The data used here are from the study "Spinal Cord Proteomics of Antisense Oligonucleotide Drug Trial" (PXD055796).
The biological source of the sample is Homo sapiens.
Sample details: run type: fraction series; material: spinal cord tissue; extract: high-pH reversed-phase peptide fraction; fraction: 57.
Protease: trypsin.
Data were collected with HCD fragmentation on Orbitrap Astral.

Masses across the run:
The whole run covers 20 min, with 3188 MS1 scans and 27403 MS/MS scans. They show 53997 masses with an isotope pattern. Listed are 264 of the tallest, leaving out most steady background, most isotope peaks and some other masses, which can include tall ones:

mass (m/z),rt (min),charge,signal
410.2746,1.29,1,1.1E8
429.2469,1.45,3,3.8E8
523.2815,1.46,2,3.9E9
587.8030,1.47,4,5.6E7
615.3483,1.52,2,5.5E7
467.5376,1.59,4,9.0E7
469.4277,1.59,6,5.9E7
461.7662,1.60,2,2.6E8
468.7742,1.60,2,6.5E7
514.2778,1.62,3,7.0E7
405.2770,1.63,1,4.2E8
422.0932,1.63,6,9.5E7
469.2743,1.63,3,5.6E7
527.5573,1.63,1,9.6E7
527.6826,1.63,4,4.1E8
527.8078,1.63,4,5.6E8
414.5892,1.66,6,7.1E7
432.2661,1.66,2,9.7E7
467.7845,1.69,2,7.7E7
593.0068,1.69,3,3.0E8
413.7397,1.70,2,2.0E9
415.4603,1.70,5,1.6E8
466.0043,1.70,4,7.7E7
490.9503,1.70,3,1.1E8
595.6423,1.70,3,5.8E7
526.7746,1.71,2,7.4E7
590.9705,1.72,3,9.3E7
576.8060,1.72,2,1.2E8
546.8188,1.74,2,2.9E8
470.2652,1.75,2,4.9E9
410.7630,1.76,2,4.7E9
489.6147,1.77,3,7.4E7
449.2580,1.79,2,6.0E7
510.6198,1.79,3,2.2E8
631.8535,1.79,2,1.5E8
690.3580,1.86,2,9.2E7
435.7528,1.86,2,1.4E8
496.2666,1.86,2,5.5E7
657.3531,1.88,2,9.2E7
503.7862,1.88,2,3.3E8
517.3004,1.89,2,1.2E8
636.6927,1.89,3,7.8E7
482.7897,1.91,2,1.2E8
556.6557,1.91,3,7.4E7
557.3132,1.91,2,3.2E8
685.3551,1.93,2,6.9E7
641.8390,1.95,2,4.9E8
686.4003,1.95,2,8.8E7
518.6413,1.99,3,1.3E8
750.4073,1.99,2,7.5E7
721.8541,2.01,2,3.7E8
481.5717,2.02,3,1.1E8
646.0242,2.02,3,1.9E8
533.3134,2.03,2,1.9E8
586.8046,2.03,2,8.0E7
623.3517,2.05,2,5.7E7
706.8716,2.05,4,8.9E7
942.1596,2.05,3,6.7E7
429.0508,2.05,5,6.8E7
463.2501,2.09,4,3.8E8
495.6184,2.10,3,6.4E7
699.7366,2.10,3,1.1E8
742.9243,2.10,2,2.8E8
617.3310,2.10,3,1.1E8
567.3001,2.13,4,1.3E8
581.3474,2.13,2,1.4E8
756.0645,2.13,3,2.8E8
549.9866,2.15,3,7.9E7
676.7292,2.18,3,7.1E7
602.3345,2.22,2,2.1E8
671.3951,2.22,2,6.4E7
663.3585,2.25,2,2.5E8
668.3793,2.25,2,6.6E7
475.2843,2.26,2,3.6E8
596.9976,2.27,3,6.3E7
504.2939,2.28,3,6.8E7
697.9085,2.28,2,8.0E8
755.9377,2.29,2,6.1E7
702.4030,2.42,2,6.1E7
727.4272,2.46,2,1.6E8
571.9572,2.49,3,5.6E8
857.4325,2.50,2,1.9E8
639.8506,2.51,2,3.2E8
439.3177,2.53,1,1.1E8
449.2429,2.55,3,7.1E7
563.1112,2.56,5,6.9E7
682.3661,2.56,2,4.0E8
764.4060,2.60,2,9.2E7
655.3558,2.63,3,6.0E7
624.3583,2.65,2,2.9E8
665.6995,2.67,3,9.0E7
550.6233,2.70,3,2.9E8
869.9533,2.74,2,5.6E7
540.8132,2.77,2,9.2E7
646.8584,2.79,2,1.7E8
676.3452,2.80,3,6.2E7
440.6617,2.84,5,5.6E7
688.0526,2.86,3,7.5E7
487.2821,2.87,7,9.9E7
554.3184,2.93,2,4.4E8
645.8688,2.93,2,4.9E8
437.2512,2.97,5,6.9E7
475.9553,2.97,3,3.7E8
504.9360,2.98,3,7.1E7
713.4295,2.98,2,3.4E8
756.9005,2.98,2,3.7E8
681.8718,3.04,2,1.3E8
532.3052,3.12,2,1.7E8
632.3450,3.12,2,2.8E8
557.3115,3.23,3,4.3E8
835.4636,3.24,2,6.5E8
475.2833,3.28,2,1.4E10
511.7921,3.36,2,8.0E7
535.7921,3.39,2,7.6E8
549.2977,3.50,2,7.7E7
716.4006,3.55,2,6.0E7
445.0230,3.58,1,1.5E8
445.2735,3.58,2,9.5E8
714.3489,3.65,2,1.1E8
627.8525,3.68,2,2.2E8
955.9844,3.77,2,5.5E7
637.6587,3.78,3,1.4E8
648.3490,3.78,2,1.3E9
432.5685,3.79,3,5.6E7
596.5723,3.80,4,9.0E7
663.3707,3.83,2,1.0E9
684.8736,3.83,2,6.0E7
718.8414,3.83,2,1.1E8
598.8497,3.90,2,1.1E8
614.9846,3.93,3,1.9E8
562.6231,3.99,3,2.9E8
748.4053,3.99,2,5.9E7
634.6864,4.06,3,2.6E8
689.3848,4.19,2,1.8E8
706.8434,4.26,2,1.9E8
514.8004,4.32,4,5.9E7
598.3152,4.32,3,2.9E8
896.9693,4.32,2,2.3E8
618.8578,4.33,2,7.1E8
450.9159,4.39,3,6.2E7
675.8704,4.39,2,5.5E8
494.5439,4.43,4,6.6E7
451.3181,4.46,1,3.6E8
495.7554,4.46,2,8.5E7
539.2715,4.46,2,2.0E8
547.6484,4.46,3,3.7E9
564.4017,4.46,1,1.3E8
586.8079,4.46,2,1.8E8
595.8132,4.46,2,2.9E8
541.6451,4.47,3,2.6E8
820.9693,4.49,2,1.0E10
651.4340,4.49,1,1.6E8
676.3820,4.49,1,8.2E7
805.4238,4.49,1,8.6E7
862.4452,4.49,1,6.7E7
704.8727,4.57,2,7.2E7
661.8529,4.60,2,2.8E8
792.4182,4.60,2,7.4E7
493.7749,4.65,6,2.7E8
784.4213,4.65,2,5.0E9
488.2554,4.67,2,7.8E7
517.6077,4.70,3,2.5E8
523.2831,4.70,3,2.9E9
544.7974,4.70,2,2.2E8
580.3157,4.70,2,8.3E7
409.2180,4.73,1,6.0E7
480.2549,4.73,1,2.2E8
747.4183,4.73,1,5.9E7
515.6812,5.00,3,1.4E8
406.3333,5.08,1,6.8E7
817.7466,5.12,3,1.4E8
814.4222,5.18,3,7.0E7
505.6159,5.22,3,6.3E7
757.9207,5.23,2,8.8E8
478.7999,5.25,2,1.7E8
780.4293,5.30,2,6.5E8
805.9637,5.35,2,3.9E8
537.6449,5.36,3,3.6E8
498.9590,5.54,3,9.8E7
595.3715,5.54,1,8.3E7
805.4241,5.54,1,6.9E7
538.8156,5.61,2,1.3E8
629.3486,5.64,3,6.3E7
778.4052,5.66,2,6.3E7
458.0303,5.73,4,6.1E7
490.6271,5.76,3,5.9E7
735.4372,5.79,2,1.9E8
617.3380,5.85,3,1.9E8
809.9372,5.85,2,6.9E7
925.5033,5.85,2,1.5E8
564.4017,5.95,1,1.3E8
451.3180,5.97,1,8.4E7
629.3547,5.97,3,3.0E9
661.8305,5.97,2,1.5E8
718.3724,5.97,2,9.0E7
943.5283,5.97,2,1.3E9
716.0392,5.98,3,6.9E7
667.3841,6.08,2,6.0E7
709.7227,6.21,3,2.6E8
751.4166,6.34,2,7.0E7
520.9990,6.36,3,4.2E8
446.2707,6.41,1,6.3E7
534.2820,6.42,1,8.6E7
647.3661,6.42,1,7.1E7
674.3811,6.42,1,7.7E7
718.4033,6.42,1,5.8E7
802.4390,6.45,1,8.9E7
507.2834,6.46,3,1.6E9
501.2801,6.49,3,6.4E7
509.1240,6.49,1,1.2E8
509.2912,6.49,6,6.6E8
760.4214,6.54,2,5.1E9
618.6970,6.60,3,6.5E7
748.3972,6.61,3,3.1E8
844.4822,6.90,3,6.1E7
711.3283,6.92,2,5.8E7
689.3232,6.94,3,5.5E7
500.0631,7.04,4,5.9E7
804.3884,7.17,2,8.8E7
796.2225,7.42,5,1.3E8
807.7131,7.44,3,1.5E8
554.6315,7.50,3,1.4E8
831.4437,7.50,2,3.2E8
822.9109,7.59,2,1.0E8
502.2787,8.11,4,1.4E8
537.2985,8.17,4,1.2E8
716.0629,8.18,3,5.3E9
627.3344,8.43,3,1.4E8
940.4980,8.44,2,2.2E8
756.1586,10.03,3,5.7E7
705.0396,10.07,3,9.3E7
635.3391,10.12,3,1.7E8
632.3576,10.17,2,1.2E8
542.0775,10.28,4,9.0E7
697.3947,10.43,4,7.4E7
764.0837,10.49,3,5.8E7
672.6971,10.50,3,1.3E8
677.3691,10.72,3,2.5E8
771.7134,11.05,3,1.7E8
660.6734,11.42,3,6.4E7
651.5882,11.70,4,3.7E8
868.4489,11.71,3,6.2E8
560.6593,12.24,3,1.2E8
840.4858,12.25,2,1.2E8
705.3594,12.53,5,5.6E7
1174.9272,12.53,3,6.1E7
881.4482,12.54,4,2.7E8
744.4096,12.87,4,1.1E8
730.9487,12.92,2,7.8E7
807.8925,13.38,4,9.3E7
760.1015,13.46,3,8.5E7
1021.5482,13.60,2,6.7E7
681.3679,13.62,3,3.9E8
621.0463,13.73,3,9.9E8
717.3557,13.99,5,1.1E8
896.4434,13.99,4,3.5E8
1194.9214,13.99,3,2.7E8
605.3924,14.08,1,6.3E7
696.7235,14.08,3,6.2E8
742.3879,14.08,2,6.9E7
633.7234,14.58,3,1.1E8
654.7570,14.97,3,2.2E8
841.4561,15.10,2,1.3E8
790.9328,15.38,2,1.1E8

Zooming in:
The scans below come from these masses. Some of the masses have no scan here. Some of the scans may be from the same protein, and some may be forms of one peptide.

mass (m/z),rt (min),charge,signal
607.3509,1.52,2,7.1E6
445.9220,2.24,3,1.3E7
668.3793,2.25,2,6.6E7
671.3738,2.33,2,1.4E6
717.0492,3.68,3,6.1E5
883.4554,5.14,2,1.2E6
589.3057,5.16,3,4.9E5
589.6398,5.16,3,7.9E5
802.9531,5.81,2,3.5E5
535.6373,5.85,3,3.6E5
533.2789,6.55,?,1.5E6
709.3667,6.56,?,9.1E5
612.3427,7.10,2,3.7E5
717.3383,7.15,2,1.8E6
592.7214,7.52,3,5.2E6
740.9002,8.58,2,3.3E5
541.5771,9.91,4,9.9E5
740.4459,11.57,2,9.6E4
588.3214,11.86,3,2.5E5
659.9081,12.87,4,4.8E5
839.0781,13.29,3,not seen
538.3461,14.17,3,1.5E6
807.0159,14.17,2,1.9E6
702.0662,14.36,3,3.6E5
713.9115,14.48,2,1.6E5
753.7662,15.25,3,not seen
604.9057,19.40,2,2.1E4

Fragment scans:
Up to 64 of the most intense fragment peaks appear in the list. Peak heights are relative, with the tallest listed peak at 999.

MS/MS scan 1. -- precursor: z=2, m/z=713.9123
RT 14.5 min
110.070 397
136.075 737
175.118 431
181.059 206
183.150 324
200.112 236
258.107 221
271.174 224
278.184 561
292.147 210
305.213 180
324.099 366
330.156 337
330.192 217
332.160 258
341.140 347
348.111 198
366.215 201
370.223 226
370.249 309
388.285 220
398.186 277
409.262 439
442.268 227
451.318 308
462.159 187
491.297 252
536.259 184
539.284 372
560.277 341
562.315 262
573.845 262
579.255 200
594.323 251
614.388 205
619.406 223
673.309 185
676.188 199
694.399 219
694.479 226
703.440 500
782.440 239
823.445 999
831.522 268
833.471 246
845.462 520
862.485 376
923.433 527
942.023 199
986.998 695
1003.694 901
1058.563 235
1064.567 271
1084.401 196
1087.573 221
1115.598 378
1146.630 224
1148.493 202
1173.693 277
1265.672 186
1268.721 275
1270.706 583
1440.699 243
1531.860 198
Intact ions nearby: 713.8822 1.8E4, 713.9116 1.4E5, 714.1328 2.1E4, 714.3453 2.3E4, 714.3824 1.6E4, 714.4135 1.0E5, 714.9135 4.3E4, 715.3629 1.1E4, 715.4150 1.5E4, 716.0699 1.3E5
Plausible peptides:
1) [TMTpro]-WLVC[Carbamidomethyl]YLLR (confidence 0.95)
Matched peaks: 823.445 [y6], 136.075 [imm(Y)], 845.462 [b4-H2O], 703.440 [b3], 175.118 [y1], 491.297 [b1], 271.174 [y2-NH3], 305.213 [tag ion]

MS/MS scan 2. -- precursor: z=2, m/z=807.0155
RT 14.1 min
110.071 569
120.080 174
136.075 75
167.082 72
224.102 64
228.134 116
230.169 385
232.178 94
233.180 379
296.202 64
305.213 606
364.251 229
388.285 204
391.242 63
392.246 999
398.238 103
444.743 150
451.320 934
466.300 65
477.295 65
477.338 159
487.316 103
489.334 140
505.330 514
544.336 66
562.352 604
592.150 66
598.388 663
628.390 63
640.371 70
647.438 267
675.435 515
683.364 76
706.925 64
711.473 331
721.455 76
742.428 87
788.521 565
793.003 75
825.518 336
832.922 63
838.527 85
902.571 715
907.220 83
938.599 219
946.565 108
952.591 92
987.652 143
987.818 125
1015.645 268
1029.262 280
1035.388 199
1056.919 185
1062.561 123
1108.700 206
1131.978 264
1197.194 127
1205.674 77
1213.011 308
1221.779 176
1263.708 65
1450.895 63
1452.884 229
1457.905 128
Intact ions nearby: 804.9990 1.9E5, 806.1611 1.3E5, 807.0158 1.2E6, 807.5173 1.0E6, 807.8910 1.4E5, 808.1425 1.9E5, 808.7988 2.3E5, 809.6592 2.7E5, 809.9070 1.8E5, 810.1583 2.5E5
Plausible peptides:
1) [TMTpro]-SIGILNIFK[TMTpro] (confidence 0.99)
Matched peaks: 392.246 [b1], 451.320 [y1], 598.388 [y2], 305.213 [tag ion], 562.352 [b3], 788.521 [b5], 675.435 [b4], 505.330 [b2], 825.518 [y4], 711.473 [y3], 1015.645 [b7], 647.438 [a4], 364.251 [a1], 938.599 [y5], 1108.700 [y7], 1221.779 [y8], 120.080 [imm(F)], 477.338 [a2], 987.652 [a7], 228.134 [int(LN)], 398.238 [int(GILN)], 487.316 [b2-H2O], 544.336 [b3-H2O]

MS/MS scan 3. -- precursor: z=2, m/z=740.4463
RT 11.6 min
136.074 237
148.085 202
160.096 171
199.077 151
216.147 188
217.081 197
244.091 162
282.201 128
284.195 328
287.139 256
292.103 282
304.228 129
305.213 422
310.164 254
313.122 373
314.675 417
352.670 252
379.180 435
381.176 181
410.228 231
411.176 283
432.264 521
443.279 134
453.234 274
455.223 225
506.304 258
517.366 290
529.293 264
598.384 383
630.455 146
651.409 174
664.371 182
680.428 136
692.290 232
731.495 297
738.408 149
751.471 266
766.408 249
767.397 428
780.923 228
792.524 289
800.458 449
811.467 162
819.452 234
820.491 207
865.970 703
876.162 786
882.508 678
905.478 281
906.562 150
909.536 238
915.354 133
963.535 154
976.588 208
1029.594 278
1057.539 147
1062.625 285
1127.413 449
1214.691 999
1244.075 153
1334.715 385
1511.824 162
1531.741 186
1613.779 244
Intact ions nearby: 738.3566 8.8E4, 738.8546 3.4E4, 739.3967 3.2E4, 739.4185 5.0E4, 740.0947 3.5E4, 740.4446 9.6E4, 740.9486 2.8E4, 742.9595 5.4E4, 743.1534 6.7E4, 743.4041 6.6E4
Plausible peptides:
1) [TMTpro]-LVYMAFK[TMTpro] (confidence 0.95)
Matched peaks: 882.508 [b5], 800.458 [y4], 305.213 [tag ion], 598.384 [y2], 517.366 [b2], 1029.594 [b6], 136.074 [imm(Y)], 651.409 [y3-H2O], 811.467 [b4], 963.535 [y5], 680.428 [b3]

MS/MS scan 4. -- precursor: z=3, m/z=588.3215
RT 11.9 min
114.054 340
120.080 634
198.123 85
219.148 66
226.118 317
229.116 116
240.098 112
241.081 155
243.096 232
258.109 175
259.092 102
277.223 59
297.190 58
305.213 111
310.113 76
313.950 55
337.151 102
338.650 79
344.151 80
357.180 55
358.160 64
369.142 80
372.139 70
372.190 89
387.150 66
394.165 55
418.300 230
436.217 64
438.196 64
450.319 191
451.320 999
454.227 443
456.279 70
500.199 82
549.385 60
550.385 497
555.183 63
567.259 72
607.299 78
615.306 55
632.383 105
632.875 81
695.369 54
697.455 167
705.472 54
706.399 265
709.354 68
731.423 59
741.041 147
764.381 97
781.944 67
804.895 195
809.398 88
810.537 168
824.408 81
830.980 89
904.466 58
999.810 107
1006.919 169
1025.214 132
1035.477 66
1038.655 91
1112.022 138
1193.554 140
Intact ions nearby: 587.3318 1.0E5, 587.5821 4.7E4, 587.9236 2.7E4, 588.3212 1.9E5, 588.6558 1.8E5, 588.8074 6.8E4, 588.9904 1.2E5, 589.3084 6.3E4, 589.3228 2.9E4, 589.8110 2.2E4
Plausible peptides:
1) [Acetyl]-AEEQPQVELFVK[TMTpro] (confidence 0.99)
Matched peaks: 451.320 [y1], 120.080 [imm(F)], 550.385 [y2], 454.227 [int(PQVE)], 114.054 [b1], 243.096 [b2], 810.537 [y4], 697.455 [y3], 305.213 [tag ion], 632.383 [y8²⁺], 1038.655 [y6], 500.199 [b4], 369.142 [int(EEQ-H2O)], 372.139 [b3], 387.150 [int(EEQ)]

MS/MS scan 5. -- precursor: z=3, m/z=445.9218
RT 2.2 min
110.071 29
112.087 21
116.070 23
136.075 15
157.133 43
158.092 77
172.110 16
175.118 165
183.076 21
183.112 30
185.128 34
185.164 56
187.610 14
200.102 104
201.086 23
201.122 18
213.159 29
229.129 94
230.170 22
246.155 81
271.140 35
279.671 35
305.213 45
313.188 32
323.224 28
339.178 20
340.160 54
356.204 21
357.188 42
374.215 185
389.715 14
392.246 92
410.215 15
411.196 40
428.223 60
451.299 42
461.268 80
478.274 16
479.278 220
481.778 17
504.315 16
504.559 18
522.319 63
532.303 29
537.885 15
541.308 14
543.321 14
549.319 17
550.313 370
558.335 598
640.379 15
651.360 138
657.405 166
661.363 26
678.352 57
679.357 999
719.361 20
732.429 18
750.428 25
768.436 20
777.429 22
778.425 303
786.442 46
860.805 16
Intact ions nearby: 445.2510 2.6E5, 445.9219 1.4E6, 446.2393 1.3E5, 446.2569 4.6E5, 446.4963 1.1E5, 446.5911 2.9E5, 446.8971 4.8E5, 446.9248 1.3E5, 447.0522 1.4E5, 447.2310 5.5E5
Plausible peptides:
1) [TMTpro]-SSAEVIAQAR (confidence 0.99)
Matched peaks: 679.357 [b4], 558.335 [y5], 550.313 [b3], 778.425 [b5], 479.278 [b2], 374.215 [y3], 657.405 [y6], 175.118 [y1], 651.360 [a4], 200.102 [int(AQ)], 229.129 [y2-NH3], 392.246 [b1], 246.155 [y2], 461.268 [b2-H2O], 158.092 [y1-NH3], 522.319 [a3], 428.223 [y4-NH3], 185.164 [int(VI-CO)], 786.442 [y7], 305.213 [tag ion], 157.133 [int(IA-CO)], 357.188 [y3-NH3], 279.671 [y5²⁺], 271.140 [int(AQA)], 185.128 [int(IA)], 313.188 [int(IAQ)], 213.159 [int(VI)], 532.303 [b3-H2O], 750.428 [a5], 201.086 [int(AE)], 356.204 [y3-H2O], 112.087 [imm(R-NH3)], 183.076 [int(AE-H2O)], 768.436 [y7-H2O], 640.379 [y6-NH3], 541.308 [y5-NH3], 187.610 [y3²⁺]

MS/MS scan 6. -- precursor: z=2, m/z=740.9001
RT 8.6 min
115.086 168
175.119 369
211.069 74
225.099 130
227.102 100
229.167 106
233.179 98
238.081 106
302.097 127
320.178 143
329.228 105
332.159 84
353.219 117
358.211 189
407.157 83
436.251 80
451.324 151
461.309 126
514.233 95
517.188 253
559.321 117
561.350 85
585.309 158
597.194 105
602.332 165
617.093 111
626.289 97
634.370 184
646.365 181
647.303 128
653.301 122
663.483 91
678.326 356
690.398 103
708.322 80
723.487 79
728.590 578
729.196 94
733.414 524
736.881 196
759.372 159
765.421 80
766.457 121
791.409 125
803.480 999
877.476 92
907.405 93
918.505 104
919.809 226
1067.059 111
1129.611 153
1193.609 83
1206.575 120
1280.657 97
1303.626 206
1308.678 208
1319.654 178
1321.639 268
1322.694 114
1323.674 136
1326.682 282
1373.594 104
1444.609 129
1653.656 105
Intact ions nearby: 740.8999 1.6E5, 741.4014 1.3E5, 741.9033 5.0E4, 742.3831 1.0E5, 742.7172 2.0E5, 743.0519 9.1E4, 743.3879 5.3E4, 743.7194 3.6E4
Plausible peptides:
1) [TMTpro]-EEDLAPFSLR (confidence 0.99)
Matched peaks: 803.480 [y7], 175.119 [y1], 678.326 [b3], 358.211 [y3-NH3], 602.332 [y5-NH3], 791.409 [b4], 918.505 [y8], 690.398 [y6], 332.159 [int(PFS)], 1193.609 [b8]

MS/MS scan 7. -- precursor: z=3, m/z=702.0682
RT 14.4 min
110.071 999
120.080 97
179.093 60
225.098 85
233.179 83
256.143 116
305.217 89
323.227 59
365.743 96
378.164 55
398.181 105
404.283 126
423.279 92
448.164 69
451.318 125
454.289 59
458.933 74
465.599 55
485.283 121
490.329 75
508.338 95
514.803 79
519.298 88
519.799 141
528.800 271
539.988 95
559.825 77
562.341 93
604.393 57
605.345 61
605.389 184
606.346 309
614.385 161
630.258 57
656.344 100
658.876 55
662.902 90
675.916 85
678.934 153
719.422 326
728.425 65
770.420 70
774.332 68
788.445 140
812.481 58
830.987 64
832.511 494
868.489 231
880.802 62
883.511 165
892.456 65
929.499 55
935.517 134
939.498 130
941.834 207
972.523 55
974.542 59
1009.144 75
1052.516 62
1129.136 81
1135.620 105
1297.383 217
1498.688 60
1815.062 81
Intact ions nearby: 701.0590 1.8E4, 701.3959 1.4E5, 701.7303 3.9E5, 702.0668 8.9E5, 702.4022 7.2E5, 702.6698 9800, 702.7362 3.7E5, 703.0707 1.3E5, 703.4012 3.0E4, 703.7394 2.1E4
Plausible peptides:
1) [TMTpro]-VSDILHSIFSSYK[TMTpro] (confidence 0.99)
Matched peaks: 110.071 [imm(H)], 832.511 [b5], 719.422 [b4], 606.346 [b3], 528.800 [b7²⁺], 614.385 [y2], 519.799 [b7-H2O²⁺], 788.445 [y4], 935.517 [y5], 404.283 [b1], 451.318 [y1], 485.283 [b6²⁺], 1135.620 [y7], 120.080 [imm(F)], 225.098 [int(HS)], 658.876 [b9²⁺]

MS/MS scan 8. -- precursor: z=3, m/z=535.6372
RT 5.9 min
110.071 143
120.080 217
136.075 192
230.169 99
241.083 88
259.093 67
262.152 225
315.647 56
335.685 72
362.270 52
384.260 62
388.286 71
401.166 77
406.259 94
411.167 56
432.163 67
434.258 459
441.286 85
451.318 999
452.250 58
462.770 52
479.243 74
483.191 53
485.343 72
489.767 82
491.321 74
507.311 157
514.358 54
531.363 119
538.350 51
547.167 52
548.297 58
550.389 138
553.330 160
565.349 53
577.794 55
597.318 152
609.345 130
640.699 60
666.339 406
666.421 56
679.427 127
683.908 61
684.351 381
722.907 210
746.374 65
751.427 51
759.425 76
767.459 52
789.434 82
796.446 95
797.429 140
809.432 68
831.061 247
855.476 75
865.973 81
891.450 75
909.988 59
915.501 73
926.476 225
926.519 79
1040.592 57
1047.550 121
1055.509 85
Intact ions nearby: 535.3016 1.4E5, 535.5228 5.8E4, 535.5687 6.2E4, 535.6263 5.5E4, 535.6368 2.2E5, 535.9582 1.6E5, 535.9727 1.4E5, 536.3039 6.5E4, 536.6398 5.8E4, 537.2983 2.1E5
Plausible peptides:
1) [TMTpro]-EYSLEEVK[TMTpro] (confidence 0.99)
Matched peaks: 451.318 [y1], 434.258 [b1], 666.339 [b3-H2O], 684.351 [b3], 926.476 [b5], 136.075 [imm(Y)], 597.318 [b2], 797.429 [b4], 550.389 [y2], 679.427 [y3], 406.259 [a1], 241.083 [int(EE-H2O)], 1055.509 [b6], 259.093 [int(EE)]

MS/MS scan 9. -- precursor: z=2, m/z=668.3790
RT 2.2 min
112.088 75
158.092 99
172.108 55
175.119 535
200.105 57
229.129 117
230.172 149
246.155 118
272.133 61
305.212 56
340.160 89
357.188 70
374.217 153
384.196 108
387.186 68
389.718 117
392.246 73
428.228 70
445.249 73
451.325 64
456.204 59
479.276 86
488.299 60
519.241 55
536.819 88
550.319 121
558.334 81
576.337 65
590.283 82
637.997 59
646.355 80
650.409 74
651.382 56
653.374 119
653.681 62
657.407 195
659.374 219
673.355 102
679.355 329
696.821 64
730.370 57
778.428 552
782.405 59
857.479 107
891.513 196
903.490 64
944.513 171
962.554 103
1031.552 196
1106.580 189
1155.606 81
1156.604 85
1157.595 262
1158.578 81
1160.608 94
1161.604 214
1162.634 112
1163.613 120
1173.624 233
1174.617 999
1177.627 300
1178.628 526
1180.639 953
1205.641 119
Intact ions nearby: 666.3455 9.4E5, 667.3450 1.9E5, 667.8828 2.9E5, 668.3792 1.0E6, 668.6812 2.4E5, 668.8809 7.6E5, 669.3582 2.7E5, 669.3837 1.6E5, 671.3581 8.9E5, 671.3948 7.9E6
Same neutral mass as scan 5, in a different charge state and at about the same time. Recurring here: scan 5's b3, b4, b5, y1, y2, y3, y5 and y6.
Plausible peptides:
1) [TMTpro]-SSAEVIAQAR (confidence 0.99)
Matched peaks: 778.428 [b5], 175.119 [y1], 679.355 [b4], 659.374 [precursor-H2O²⁺], 891.513 [b6], 657.407 [y6], 944.513 [y9], 374.217 [y3], 550.319 [b3], 246.155 [y2], 229.129 [y2-NH3], 857.479 [y8], 962.554 [b7], 158.092 [y1-NH3], 479.276 [b2], 558.334 [y5], 112.088 [imm(R-NH3)], 445.249 [y4], 392.246 [b1], 357.188 [y3-NH3], 428.228 [y4-NH3], 387.186 [int(SAEV)], 305.212 [tag ion]

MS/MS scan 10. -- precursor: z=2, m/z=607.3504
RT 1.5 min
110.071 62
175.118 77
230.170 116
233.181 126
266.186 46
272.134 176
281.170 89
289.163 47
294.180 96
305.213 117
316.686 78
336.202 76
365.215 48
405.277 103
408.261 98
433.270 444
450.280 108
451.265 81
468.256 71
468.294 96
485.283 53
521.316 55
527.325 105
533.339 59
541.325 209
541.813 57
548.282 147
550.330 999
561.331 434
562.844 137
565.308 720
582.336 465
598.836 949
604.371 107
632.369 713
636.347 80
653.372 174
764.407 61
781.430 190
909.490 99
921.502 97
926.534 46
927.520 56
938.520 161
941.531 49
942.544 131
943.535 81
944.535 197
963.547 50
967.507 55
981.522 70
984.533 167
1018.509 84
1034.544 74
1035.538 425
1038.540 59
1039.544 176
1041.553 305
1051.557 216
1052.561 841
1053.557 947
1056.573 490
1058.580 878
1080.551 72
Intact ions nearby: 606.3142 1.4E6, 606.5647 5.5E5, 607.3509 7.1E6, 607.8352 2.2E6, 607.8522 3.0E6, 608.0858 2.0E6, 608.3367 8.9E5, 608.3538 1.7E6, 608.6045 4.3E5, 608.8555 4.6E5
Plausible peptides:
1) [TMTpro]-QQAPPVRN (confidence 0.99)
Matched peaks: 598.836 [precursor-NH3²⁺], 565.308 [y5-NH3], 632.369 [b3], 582.336 [y5], 433.270 [b1], 561.331 [b2], 541.325 [b7²⁺], 781.430 [y7], 272.134 [y2-NH3], 653.372 [y6], 305.213 [tag ion], 450.280 [int(PPVR)], 604.371 [a3], 405.277 [a1], 294.180 [int(PPV)], 636.347 [y6-NH3], 468.256 [y4-NH3], 764.407 [y7-NH3], 533.339 [a2], 485.283 [y4], 365.215 [int(APPV)], 289.163 [y2]

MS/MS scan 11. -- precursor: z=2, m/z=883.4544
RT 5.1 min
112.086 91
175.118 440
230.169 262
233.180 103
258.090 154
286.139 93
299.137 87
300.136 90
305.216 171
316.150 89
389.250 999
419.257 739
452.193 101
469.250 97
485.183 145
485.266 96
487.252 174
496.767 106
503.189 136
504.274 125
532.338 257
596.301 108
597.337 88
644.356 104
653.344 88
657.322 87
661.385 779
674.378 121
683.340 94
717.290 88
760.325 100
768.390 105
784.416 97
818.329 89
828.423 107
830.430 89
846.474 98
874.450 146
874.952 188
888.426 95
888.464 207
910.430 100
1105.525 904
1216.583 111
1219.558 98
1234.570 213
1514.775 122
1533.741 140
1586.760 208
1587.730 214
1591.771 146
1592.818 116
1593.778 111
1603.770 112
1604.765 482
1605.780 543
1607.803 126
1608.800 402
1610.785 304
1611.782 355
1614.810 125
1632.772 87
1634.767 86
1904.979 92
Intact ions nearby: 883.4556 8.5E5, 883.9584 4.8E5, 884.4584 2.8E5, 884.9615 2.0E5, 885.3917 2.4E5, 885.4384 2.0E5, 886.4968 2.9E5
Plausible peptides:
1) [TMTpro]-NLEPC[Carbamidomethyl]SSAVDTLR (confidence 0.99)
Matched peaks: 389.250 [y3], 1105.525 [y10], 661.385 [b3], 419.257 [b1], 175.118 [y1], 532.338 [b2], 1234.570 [y11], 874.952 [precursor-NH3²⁺], 487.252 [y4-NH3], 305.216 [tag ion], 258.090 [int(PC[Carbamidomethyl])], 874.450 [precursor-H2O²⁺], 1591.771 [b12], 503.189 [int(PC[Carbamidomethyl]SSA)], 504.274 [y4], 674.378 [y6], 644.356 [b3-NH3], 286.139 [int(AVD)], 112.086 [imm(R-NH3)], 316.150 [int(VDT)], 830.430 [y8-H2O]

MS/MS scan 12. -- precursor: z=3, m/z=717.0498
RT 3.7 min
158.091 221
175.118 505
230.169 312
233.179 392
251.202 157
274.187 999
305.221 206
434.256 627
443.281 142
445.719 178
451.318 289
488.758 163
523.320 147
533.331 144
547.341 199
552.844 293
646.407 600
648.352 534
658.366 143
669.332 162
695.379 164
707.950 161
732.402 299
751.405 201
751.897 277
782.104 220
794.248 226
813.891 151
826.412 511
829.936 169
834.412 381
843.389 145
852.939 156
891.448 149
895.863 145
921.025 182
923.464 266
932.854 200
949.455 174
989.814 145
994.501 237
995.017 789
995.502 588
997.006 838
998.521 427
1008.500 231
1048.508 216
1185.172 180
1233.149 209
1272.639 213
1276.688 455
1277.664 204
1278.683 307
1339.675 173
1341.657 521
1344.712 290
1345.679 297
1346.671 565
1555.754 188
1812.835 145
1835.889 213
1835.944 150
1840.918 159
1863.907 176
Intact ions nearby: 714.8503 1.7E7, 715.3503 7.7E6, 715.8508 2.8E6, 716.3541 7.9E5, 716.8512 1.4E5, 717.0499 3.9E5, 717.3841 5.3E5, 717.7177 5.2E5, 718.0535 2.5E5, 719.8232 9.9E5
Plausible peptides:
1) [TMTpro]-EVDGEGK[TMTpro]PYYEVR (confidence 0.99)
Matched peaks: 274.187 [y2], 434.256 [b1], 648.352 [b3], 826.412 [y6], 175.118 [y1], 834.412 [b5], 158.091 [y1-NH3], 751.405 [y10²⁺], 891.448 [b6], 533.331 [b2], 658.366 [y8²⁺]

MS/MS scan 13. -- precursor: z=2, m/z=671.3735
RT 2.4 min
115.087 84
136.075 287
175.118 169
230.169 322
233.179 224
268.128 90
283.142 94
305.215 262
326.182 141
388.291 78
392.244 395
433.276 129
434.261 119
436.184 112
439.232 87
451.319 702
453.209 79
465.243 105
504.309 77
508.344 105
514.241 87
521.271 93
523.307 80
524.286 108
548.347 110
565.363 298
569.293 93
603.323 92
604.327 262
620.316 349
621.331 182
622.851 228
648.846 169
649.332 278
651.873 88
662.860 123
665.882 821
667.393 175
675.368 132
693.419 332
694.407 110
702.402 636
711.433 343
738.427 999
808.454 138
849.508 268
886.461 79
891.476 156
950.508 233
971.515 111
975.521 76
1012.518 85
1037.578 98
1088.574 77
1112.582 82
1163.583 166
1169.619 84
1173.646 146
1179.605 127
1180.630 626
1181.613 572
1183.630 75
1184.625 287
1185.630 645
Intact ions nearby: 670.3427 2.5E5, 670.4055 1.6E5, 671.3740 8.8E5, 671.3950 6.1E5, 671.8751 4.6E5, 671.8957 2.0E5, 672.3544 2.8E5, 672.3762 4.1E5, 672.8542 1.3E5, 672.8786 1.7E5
Plausible peptides:
1) [TMTpro]-SPDAPGGLPAR (confidence 0.99)
Matched peaks: 738.427 [y8], 392.244 [b1], 305.215 [tag ion], 604.327 [b3], 950.508 [y10], 667.393 [y7], 175.118 [y1], 326.182 [y3-NH3], 675.368 [b4], 662.860 [precursor-NH3²⁺], 886.461 [b7]

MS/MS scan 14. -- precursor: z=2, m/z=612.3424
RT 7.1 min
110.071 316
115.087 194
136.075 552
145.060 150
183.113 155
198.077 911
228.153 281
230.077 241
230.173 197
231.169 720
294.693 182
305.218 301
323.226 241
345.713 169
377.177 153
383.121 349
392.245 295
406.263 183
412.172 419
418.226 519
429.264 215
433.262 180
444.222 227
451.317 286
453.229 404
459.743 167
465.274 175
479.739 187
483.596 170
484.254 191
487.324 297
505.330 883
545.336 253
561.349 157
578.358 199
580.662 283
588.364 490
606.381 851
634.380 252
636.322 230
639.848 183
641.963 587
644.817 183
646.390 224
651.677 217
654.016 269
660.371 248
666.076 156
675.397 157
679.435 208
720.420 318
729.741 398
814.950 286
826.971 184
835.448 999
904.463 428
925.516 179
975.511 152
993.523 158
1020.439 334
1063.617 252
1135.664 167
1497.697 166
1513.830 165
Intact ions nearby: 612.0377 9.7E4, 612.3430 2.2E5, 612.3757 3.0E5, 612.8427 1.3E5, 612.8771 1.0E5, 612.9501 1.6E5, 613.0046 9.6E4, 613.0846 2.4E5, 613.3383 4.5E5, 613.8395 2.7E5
Plausible peptides:
1) [TMTpro]-SITNDSAVL (confidence 0.99)
Matched peaks: 835.448 [b5], 505.330 [b2], 606.381 [b3], 231.169 [y2], 588.364 [b3-H2O], 904.463 [b6-H2O], 720.420 [b4], 487.324 [b2-H2O], 392.245 [b1], 993.523 [b7], 975.511 [b7-H2O]

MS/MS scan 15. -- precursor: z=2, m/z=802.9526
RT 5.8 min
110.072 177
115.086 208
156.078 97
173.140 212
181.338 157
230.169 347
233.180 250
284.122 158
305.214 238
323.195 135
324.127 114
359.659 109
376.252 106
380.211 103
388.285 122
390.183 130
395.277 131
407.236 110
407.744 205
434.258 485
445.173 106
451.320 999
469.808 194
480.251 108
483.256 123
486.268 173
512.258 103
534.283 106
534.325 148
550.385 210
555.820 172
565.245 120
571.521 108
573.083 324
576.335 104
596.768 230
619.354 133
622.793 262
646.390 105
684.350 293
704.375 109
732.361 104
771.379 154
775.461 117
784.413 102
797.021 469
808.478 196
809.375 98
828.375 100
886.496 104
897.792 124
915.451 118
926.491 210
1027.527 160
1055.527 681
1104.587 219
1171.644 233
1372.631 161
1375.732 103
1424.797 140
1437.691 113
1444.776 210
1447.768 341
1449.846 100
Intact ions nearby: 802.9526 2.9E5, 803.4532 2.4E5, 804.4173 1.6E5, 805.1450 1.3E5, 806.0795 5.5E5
Same neutral mass as scan 8, in a different charge state and at about the same time. The peaks in common include scan 8's b1, b3, b5, b6, y1 and y2.
Plausible peptides:
1) [TMTpro]-EYSLEEVK[TMTpro] (confidence 0.99)
Matched peaks: 451.320 [y1], 1055.527 [b6], 434.258 [b1], 684.350 [b3], 305.214 [tag ion], 1171.644 [y7], 926.491 [b5], 550.385 [y2], 808.478 [y4], 1027.527 [a6]

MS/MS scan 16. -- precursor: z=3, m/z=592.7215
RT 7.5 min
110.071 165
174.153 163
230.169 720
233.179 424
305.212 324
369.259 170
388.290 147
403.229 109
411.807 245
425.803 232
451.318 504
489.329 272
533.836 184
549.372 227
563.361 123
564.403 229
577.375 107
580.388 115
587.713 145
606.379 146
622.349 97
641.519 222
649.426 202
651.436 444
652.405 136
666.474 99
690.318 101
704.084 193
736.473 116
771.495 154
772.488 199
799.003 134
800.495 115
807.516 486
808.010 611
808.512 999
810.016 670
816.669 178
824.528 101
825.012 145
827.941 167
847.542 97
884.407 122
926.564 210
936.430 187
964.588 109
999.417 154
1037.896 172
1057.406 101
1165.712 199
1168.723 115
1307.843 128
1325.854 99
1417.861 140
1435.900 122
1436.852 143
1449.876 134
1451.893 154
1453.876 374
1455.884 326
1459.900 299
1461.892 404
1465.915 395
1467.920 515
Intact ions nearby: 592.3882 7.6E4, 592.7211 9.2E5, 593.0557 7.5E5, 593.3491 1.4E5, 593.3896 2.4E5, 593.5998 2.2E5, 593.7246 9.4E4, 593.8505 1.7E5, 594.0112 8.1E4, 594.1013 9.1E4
Plausible peptides:
1) [TMTpro]-K[TMTpro]LQFSLK[TMTpro] (confidence 0.90)
Matched peaks: 451.318 [y1], 651.436 [y3], 305.212 [tag ion], 425.803 [b2²⁺], 564.403 [y2], 926.564 [y5], 369.259 [b1²⁺], 1307.843 [b6-H2O], 563.361 [b4²⁺], 1325.854 [b6]

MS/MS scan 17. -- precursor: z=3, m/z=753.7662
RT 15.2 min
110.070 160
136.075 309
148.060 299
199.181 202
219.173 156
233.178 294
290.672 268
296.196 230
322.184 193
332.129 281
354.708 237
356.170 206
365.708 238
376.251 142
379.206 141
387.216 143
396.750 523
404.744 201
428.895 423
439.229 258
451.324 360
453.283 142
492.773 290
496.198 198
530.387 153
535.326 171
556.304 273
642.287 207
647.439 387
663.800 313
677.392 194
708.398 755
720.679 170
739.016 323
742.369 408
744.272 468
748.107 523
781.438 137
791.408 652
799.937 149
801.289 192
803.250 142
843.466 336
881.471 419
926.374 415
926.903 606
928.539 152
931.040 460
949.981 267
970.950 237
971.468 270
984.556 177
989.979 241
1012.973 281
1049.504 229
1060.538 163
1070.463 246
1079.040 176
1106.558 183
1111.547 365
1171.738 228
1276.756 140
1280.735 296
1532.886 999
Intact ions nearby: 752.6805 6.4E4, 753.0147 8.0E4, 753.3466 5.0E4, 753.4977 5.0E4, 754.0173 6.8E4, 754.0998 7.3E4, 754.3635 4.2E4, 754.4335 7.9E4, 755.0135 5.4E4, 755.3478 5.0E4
Plausible peptides: no confident match

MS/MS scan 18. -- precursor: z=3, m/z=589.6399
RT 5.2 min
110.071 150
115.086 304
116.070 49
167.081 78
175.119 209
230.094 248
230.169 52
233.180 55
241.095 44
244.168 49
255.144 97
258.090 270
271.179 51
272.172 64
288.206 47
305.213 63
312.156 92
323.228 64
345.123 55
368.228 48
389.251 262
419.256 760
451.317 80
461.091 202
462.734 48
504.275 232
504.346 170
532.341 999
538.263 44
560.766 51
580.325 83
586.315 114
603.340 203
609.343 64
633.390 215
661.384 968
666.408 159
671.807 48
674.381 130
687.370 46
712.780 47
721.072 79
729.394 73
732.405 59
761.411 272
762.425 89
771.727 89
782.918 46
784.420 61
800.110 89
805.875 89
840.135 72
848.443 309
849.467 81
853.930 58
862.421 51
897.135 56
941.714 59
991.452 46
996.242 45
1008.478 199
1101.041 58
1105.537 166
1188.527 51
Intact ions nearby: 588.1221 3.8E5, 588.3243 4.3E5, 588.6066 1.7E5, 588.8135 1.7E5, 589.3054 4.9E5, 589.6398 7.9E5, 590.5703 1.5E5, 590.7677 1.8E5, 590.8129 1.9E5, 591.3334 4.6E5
Plausible peptides:
1) [TMTpro]-NLEPC[Carbamidomethyl]SSAVDTLR as its M+1 isotope (confidence 0.99)
Matched peaks: 532.341 [b2], 661.384 [b3], 419.256 [b1], 848.443 [y8], 761.411 [y7], 258.090 [int(PC[Carbamidomethyl])], 389.251 [y3], 230.094 [int(PC[Carbamidomethyl]-CO)], 504.275 [y4], 633.390 [a3], 175.119 [y1], 603.340 [y5], 1008.478 [y9], 504.346 [a2], 1105.537 [y10], 674.381 [y6], 586.315 [y5-NH3], 305.213 [tag ion], 345.123 [int(PC[Carbamidomethyl]S)], 271.179 [y2-NH3], 288.206 [y2], 991.452 [y9-NH3]

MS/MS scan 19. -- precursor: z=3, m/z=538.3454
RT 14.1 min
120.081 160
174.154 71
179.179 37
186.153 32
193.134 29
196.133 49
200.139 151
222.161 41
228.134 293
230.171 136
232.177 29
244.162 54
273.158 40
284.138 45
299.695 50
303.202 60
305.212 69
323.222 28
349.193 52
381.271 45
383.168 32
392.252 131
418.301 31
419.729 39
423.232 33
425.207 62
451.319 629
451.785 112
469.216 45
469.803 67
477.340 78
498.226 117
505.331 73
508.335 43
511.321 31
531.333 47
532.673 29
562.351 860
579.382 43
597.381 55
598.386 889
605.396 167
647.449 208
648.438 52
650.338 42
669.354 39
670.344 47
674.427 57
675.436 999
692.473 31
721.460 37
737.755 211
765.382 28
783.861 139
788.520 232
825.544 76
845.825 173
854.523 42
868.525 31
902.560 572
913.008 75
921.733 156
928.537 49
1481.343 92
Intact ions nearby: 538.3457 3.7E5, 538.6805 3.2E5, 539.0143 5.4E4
Same neutral mass as scan 2, in a different charge state and at about the same time. Shared peaks include that scan's b1, b2, b3, b4, b5, y1 and y2.
Plausible peptides:
1) [TMTpro]-SIGILNIFK[TMTpro] (confidence 0.99)
Matched peaks: 675.436 [b4], 598.386 [y2], 562.351 [b3], 451.319 [y1], 902.560 [b6], 228.134 [int(LN)], 788.520 [b5], 120.081 [imm(F)], 200.139 [int(LN-CO)], 392.252 [b1], 477.340 [a2], 505.331 [b2], 305.212 [tag ion], 469.803 [y5²⁺], 299.695 [y2²⁺], 532.673 [precursor-NH3³⁺]

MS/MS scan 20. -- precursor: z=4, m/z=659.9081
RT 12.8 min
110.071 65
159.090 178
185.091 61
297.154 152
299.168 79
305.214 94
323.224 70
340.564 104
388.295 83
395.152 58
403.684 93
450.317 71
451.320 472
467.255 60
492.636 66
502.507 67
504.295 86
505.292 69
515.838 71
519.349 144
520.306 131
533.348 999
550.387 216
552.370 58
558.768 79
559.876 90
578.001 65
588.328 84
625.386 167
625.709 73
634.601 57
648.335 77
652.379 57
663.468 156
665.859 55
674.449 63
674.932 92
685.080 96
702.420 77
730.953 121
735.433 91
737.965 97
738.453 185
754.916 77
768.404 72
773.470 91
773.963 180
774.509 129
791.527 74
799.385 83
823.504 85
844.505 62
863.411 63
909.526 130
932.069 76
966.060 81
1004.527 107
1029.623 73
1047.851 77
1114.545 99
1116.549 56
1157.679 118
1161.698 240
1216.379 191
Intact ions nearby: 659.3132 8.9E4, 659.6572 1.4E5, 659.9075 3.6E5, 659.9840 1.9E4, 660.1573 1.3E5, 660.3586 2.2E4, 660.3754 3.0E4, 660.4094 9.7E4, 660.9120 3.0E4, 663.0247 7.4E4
Plausible peptides:
1) [TMTpro]-NTLK[TMTpro]PSPQAWLQLVK[TMTpro] as its M+1 isotope (confidence 0.99)
Matched peaks: 533.348 [b4²⁺], 451.320 [y1], 550.387 [y2], 159.090 [imm(W)], 625.386 [b6²⁺], 663.468 [y3], 297.154 [int(PQA)], 520.306 [b2], 774.509 [y4-NH3], 305.214 [tag ion], 773.470 [b9²⁺], 791.527 [y4]

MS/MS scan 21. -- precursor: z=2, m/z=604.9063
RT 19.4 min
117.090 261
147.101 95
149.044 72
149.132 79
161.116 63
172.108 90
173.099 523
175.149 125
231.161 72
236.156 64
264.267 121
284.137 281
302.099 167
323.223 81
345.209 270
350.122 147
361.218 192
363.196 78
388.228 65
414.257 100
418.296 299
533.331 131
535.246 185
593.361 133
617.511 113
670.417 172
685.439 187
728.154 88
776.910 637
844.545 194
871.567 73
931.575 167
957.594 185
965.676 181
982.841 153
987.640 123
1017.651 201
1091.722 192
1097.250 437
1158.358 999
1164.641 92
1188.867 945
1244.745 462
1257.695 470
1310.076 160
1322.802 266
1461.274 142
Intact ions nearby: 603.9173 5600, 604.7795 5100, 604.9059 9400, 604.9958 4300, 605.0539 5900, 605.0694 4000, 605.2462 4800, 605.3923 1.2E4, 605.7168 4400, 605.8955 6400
Plausible peptides: no peptide assigned

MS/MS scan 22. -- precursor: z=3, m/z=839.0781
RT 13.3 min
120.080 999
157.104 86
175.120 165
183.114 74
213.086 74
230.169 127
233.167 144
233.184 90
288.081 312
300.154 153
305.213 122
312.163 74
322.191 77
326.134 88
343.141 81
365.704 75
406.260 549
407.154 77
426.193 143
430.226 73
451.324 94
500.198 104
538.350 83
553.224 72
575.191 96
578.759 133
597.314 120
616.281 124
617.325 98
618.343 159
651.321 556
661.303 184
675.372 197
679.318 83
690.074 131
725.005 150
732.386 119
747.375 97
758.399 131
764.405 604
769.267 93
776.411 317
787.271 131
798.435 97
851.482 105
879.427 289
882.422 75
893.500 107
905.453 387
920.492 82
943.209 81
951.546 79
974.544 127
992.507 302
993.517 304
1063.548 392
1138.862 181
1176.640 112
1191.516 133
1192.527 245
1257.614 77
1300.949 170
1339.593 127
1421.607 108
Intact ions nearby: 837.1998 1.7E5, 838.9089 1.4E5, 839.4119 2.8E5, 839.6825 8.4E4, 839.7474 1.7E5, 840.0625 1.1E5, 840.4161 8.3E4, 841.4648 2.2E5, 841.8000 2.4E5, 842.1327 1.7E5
Plausible peptides:
1) [TMTpro]-TPDGTEN[Deamidated]GDFLALDLGGTNFR (confidence 0.90)
Matched peaks: 120.080 [imm(F)], 764.405 [y7], 651.321 [y6], 406.260 [b1], 1063.548 [y10], 905.453 [b6], 776.411 [b5], 288.081 [int(N[Deamidated]GD)], 993.517 [y9 M+1], 992.507 [y9], 879.427 [y8], 1192.527 [b9], 675.372 [b4], 175.120 [y1], 618.343 [b3], 300.154 [int(ALD)], 758.399 [b5-H2O], 1339.593 [b10], 305.213 [tag ion], 1176.640 [y11], 500.198 [int(PDGTE)], 747.375 [y7-NH3], 322.191 [y2], 213.086 [int(PD)]

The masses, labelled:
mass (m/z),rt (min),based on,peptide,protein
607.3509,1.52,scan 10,[TMTpro]-QQAPPVRN,DPYSL2
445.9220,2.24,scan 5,[TMTpro]-SSAEVIAQAR,DPYSL2
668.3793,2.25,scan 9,[TMTpro]-SSAEVIAQAR,DPYSL2
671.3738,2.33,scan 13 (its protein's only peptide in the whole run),[TMTpro]-SPDAPGGLPAR,PNMA6F (rests on one peptide)
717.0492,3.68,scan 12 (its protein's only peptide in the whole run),[TMTpro]-EVDGEGK[TMTpro]PYYEVR,DPP3 (rests on one peptide)
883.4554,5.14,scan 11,[TMTpro]-NLEPC[Carbamidomethyl]SSAVDTLR,MROH1
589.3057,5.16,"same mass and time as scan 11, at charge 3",[TMTpro]-NLEPC[Carbamidomethyl]SSAVDTLR,MROH1
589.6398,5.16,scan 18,[TMTpro]-NLEPC[Carbamidomethyl]SSAVDTLR as its M+1 isotope,MROH1
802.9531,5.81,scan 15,[TMTpro]-EYSLEEVK[TMTpro],RNF213
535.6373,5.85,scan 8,[TMTpro]-EYSLEEVK[TMTpro],RNF213
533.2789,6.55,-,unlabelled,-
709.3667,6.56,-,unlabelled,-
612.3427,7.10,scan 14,[TMTpro]-SITNDSAVL,HGS
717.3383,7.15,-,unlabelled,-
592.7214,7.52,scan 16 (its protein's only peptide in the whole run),[TMTpro]-K[TMTpro]LQFSLK[TMTpro],BTF3 (rests on one peptide)
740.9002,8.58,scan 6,[TMTpro]-EEDLAPFSLR,RNF213
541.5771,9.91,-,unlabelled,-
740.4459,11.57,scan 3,[TMTpro]-LVYMAFK[TMTpro],DPYSL2
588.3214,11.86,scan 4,[Acetyl]-AEEQPQVELFVK[TMTpro],CLIC1
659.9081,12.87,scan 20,[TMTpro]-NTLK[TMTpro]PSPQAWLQLVK[TMTpro] as its M+1 isotope,RNF213
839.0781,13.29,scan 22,[TMTpro]-TPDGTEN[Deamidated]GDFLALDLGGTNFR,HK1
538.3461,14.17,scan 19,[TMTpro]-SIGILNIFK[TMTpro],MROH1
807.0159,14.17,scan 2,[TMTpro]-SIGILNIFK[TMTpro],MROH1
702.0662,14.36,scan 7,[TMTpro]-VSDILHSIFSSYK[TMTpro],IPO5
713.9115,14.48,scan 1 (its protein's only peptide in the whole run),[TMTpro]-WLVC[Carbamidomethyl]YLLR,ACOX3 (rests on one peptide)
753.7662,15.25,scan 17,unlabelled,-
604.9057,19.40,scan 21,unlabelled,-

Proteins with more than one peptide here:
- Scans 2, 11, 18 and 19: 2 peptides of Maestro heat-like repeat-containing protein family member 1 (MROH1, Q8NDA8). These scans cover residues 718-726 and 1259-1271 of its 1641 residues.
- Scans 3, 5, 9 and 10: 3 peptides of Dihydropyrimidinase-related protein 2 (DPYSL2, Q16555). These scans cover residues 165-171, 259-268 and 526-533 of its 572 residues.
- Scans 6, 8, 15 and 20: 3 peptides of E3 ubiquitin-protein ligase RNF213 (RNF213, Q63HN8). These scans cover residues 1579-1586, 2286-2295 and 3873-3887 of its 5207 residues.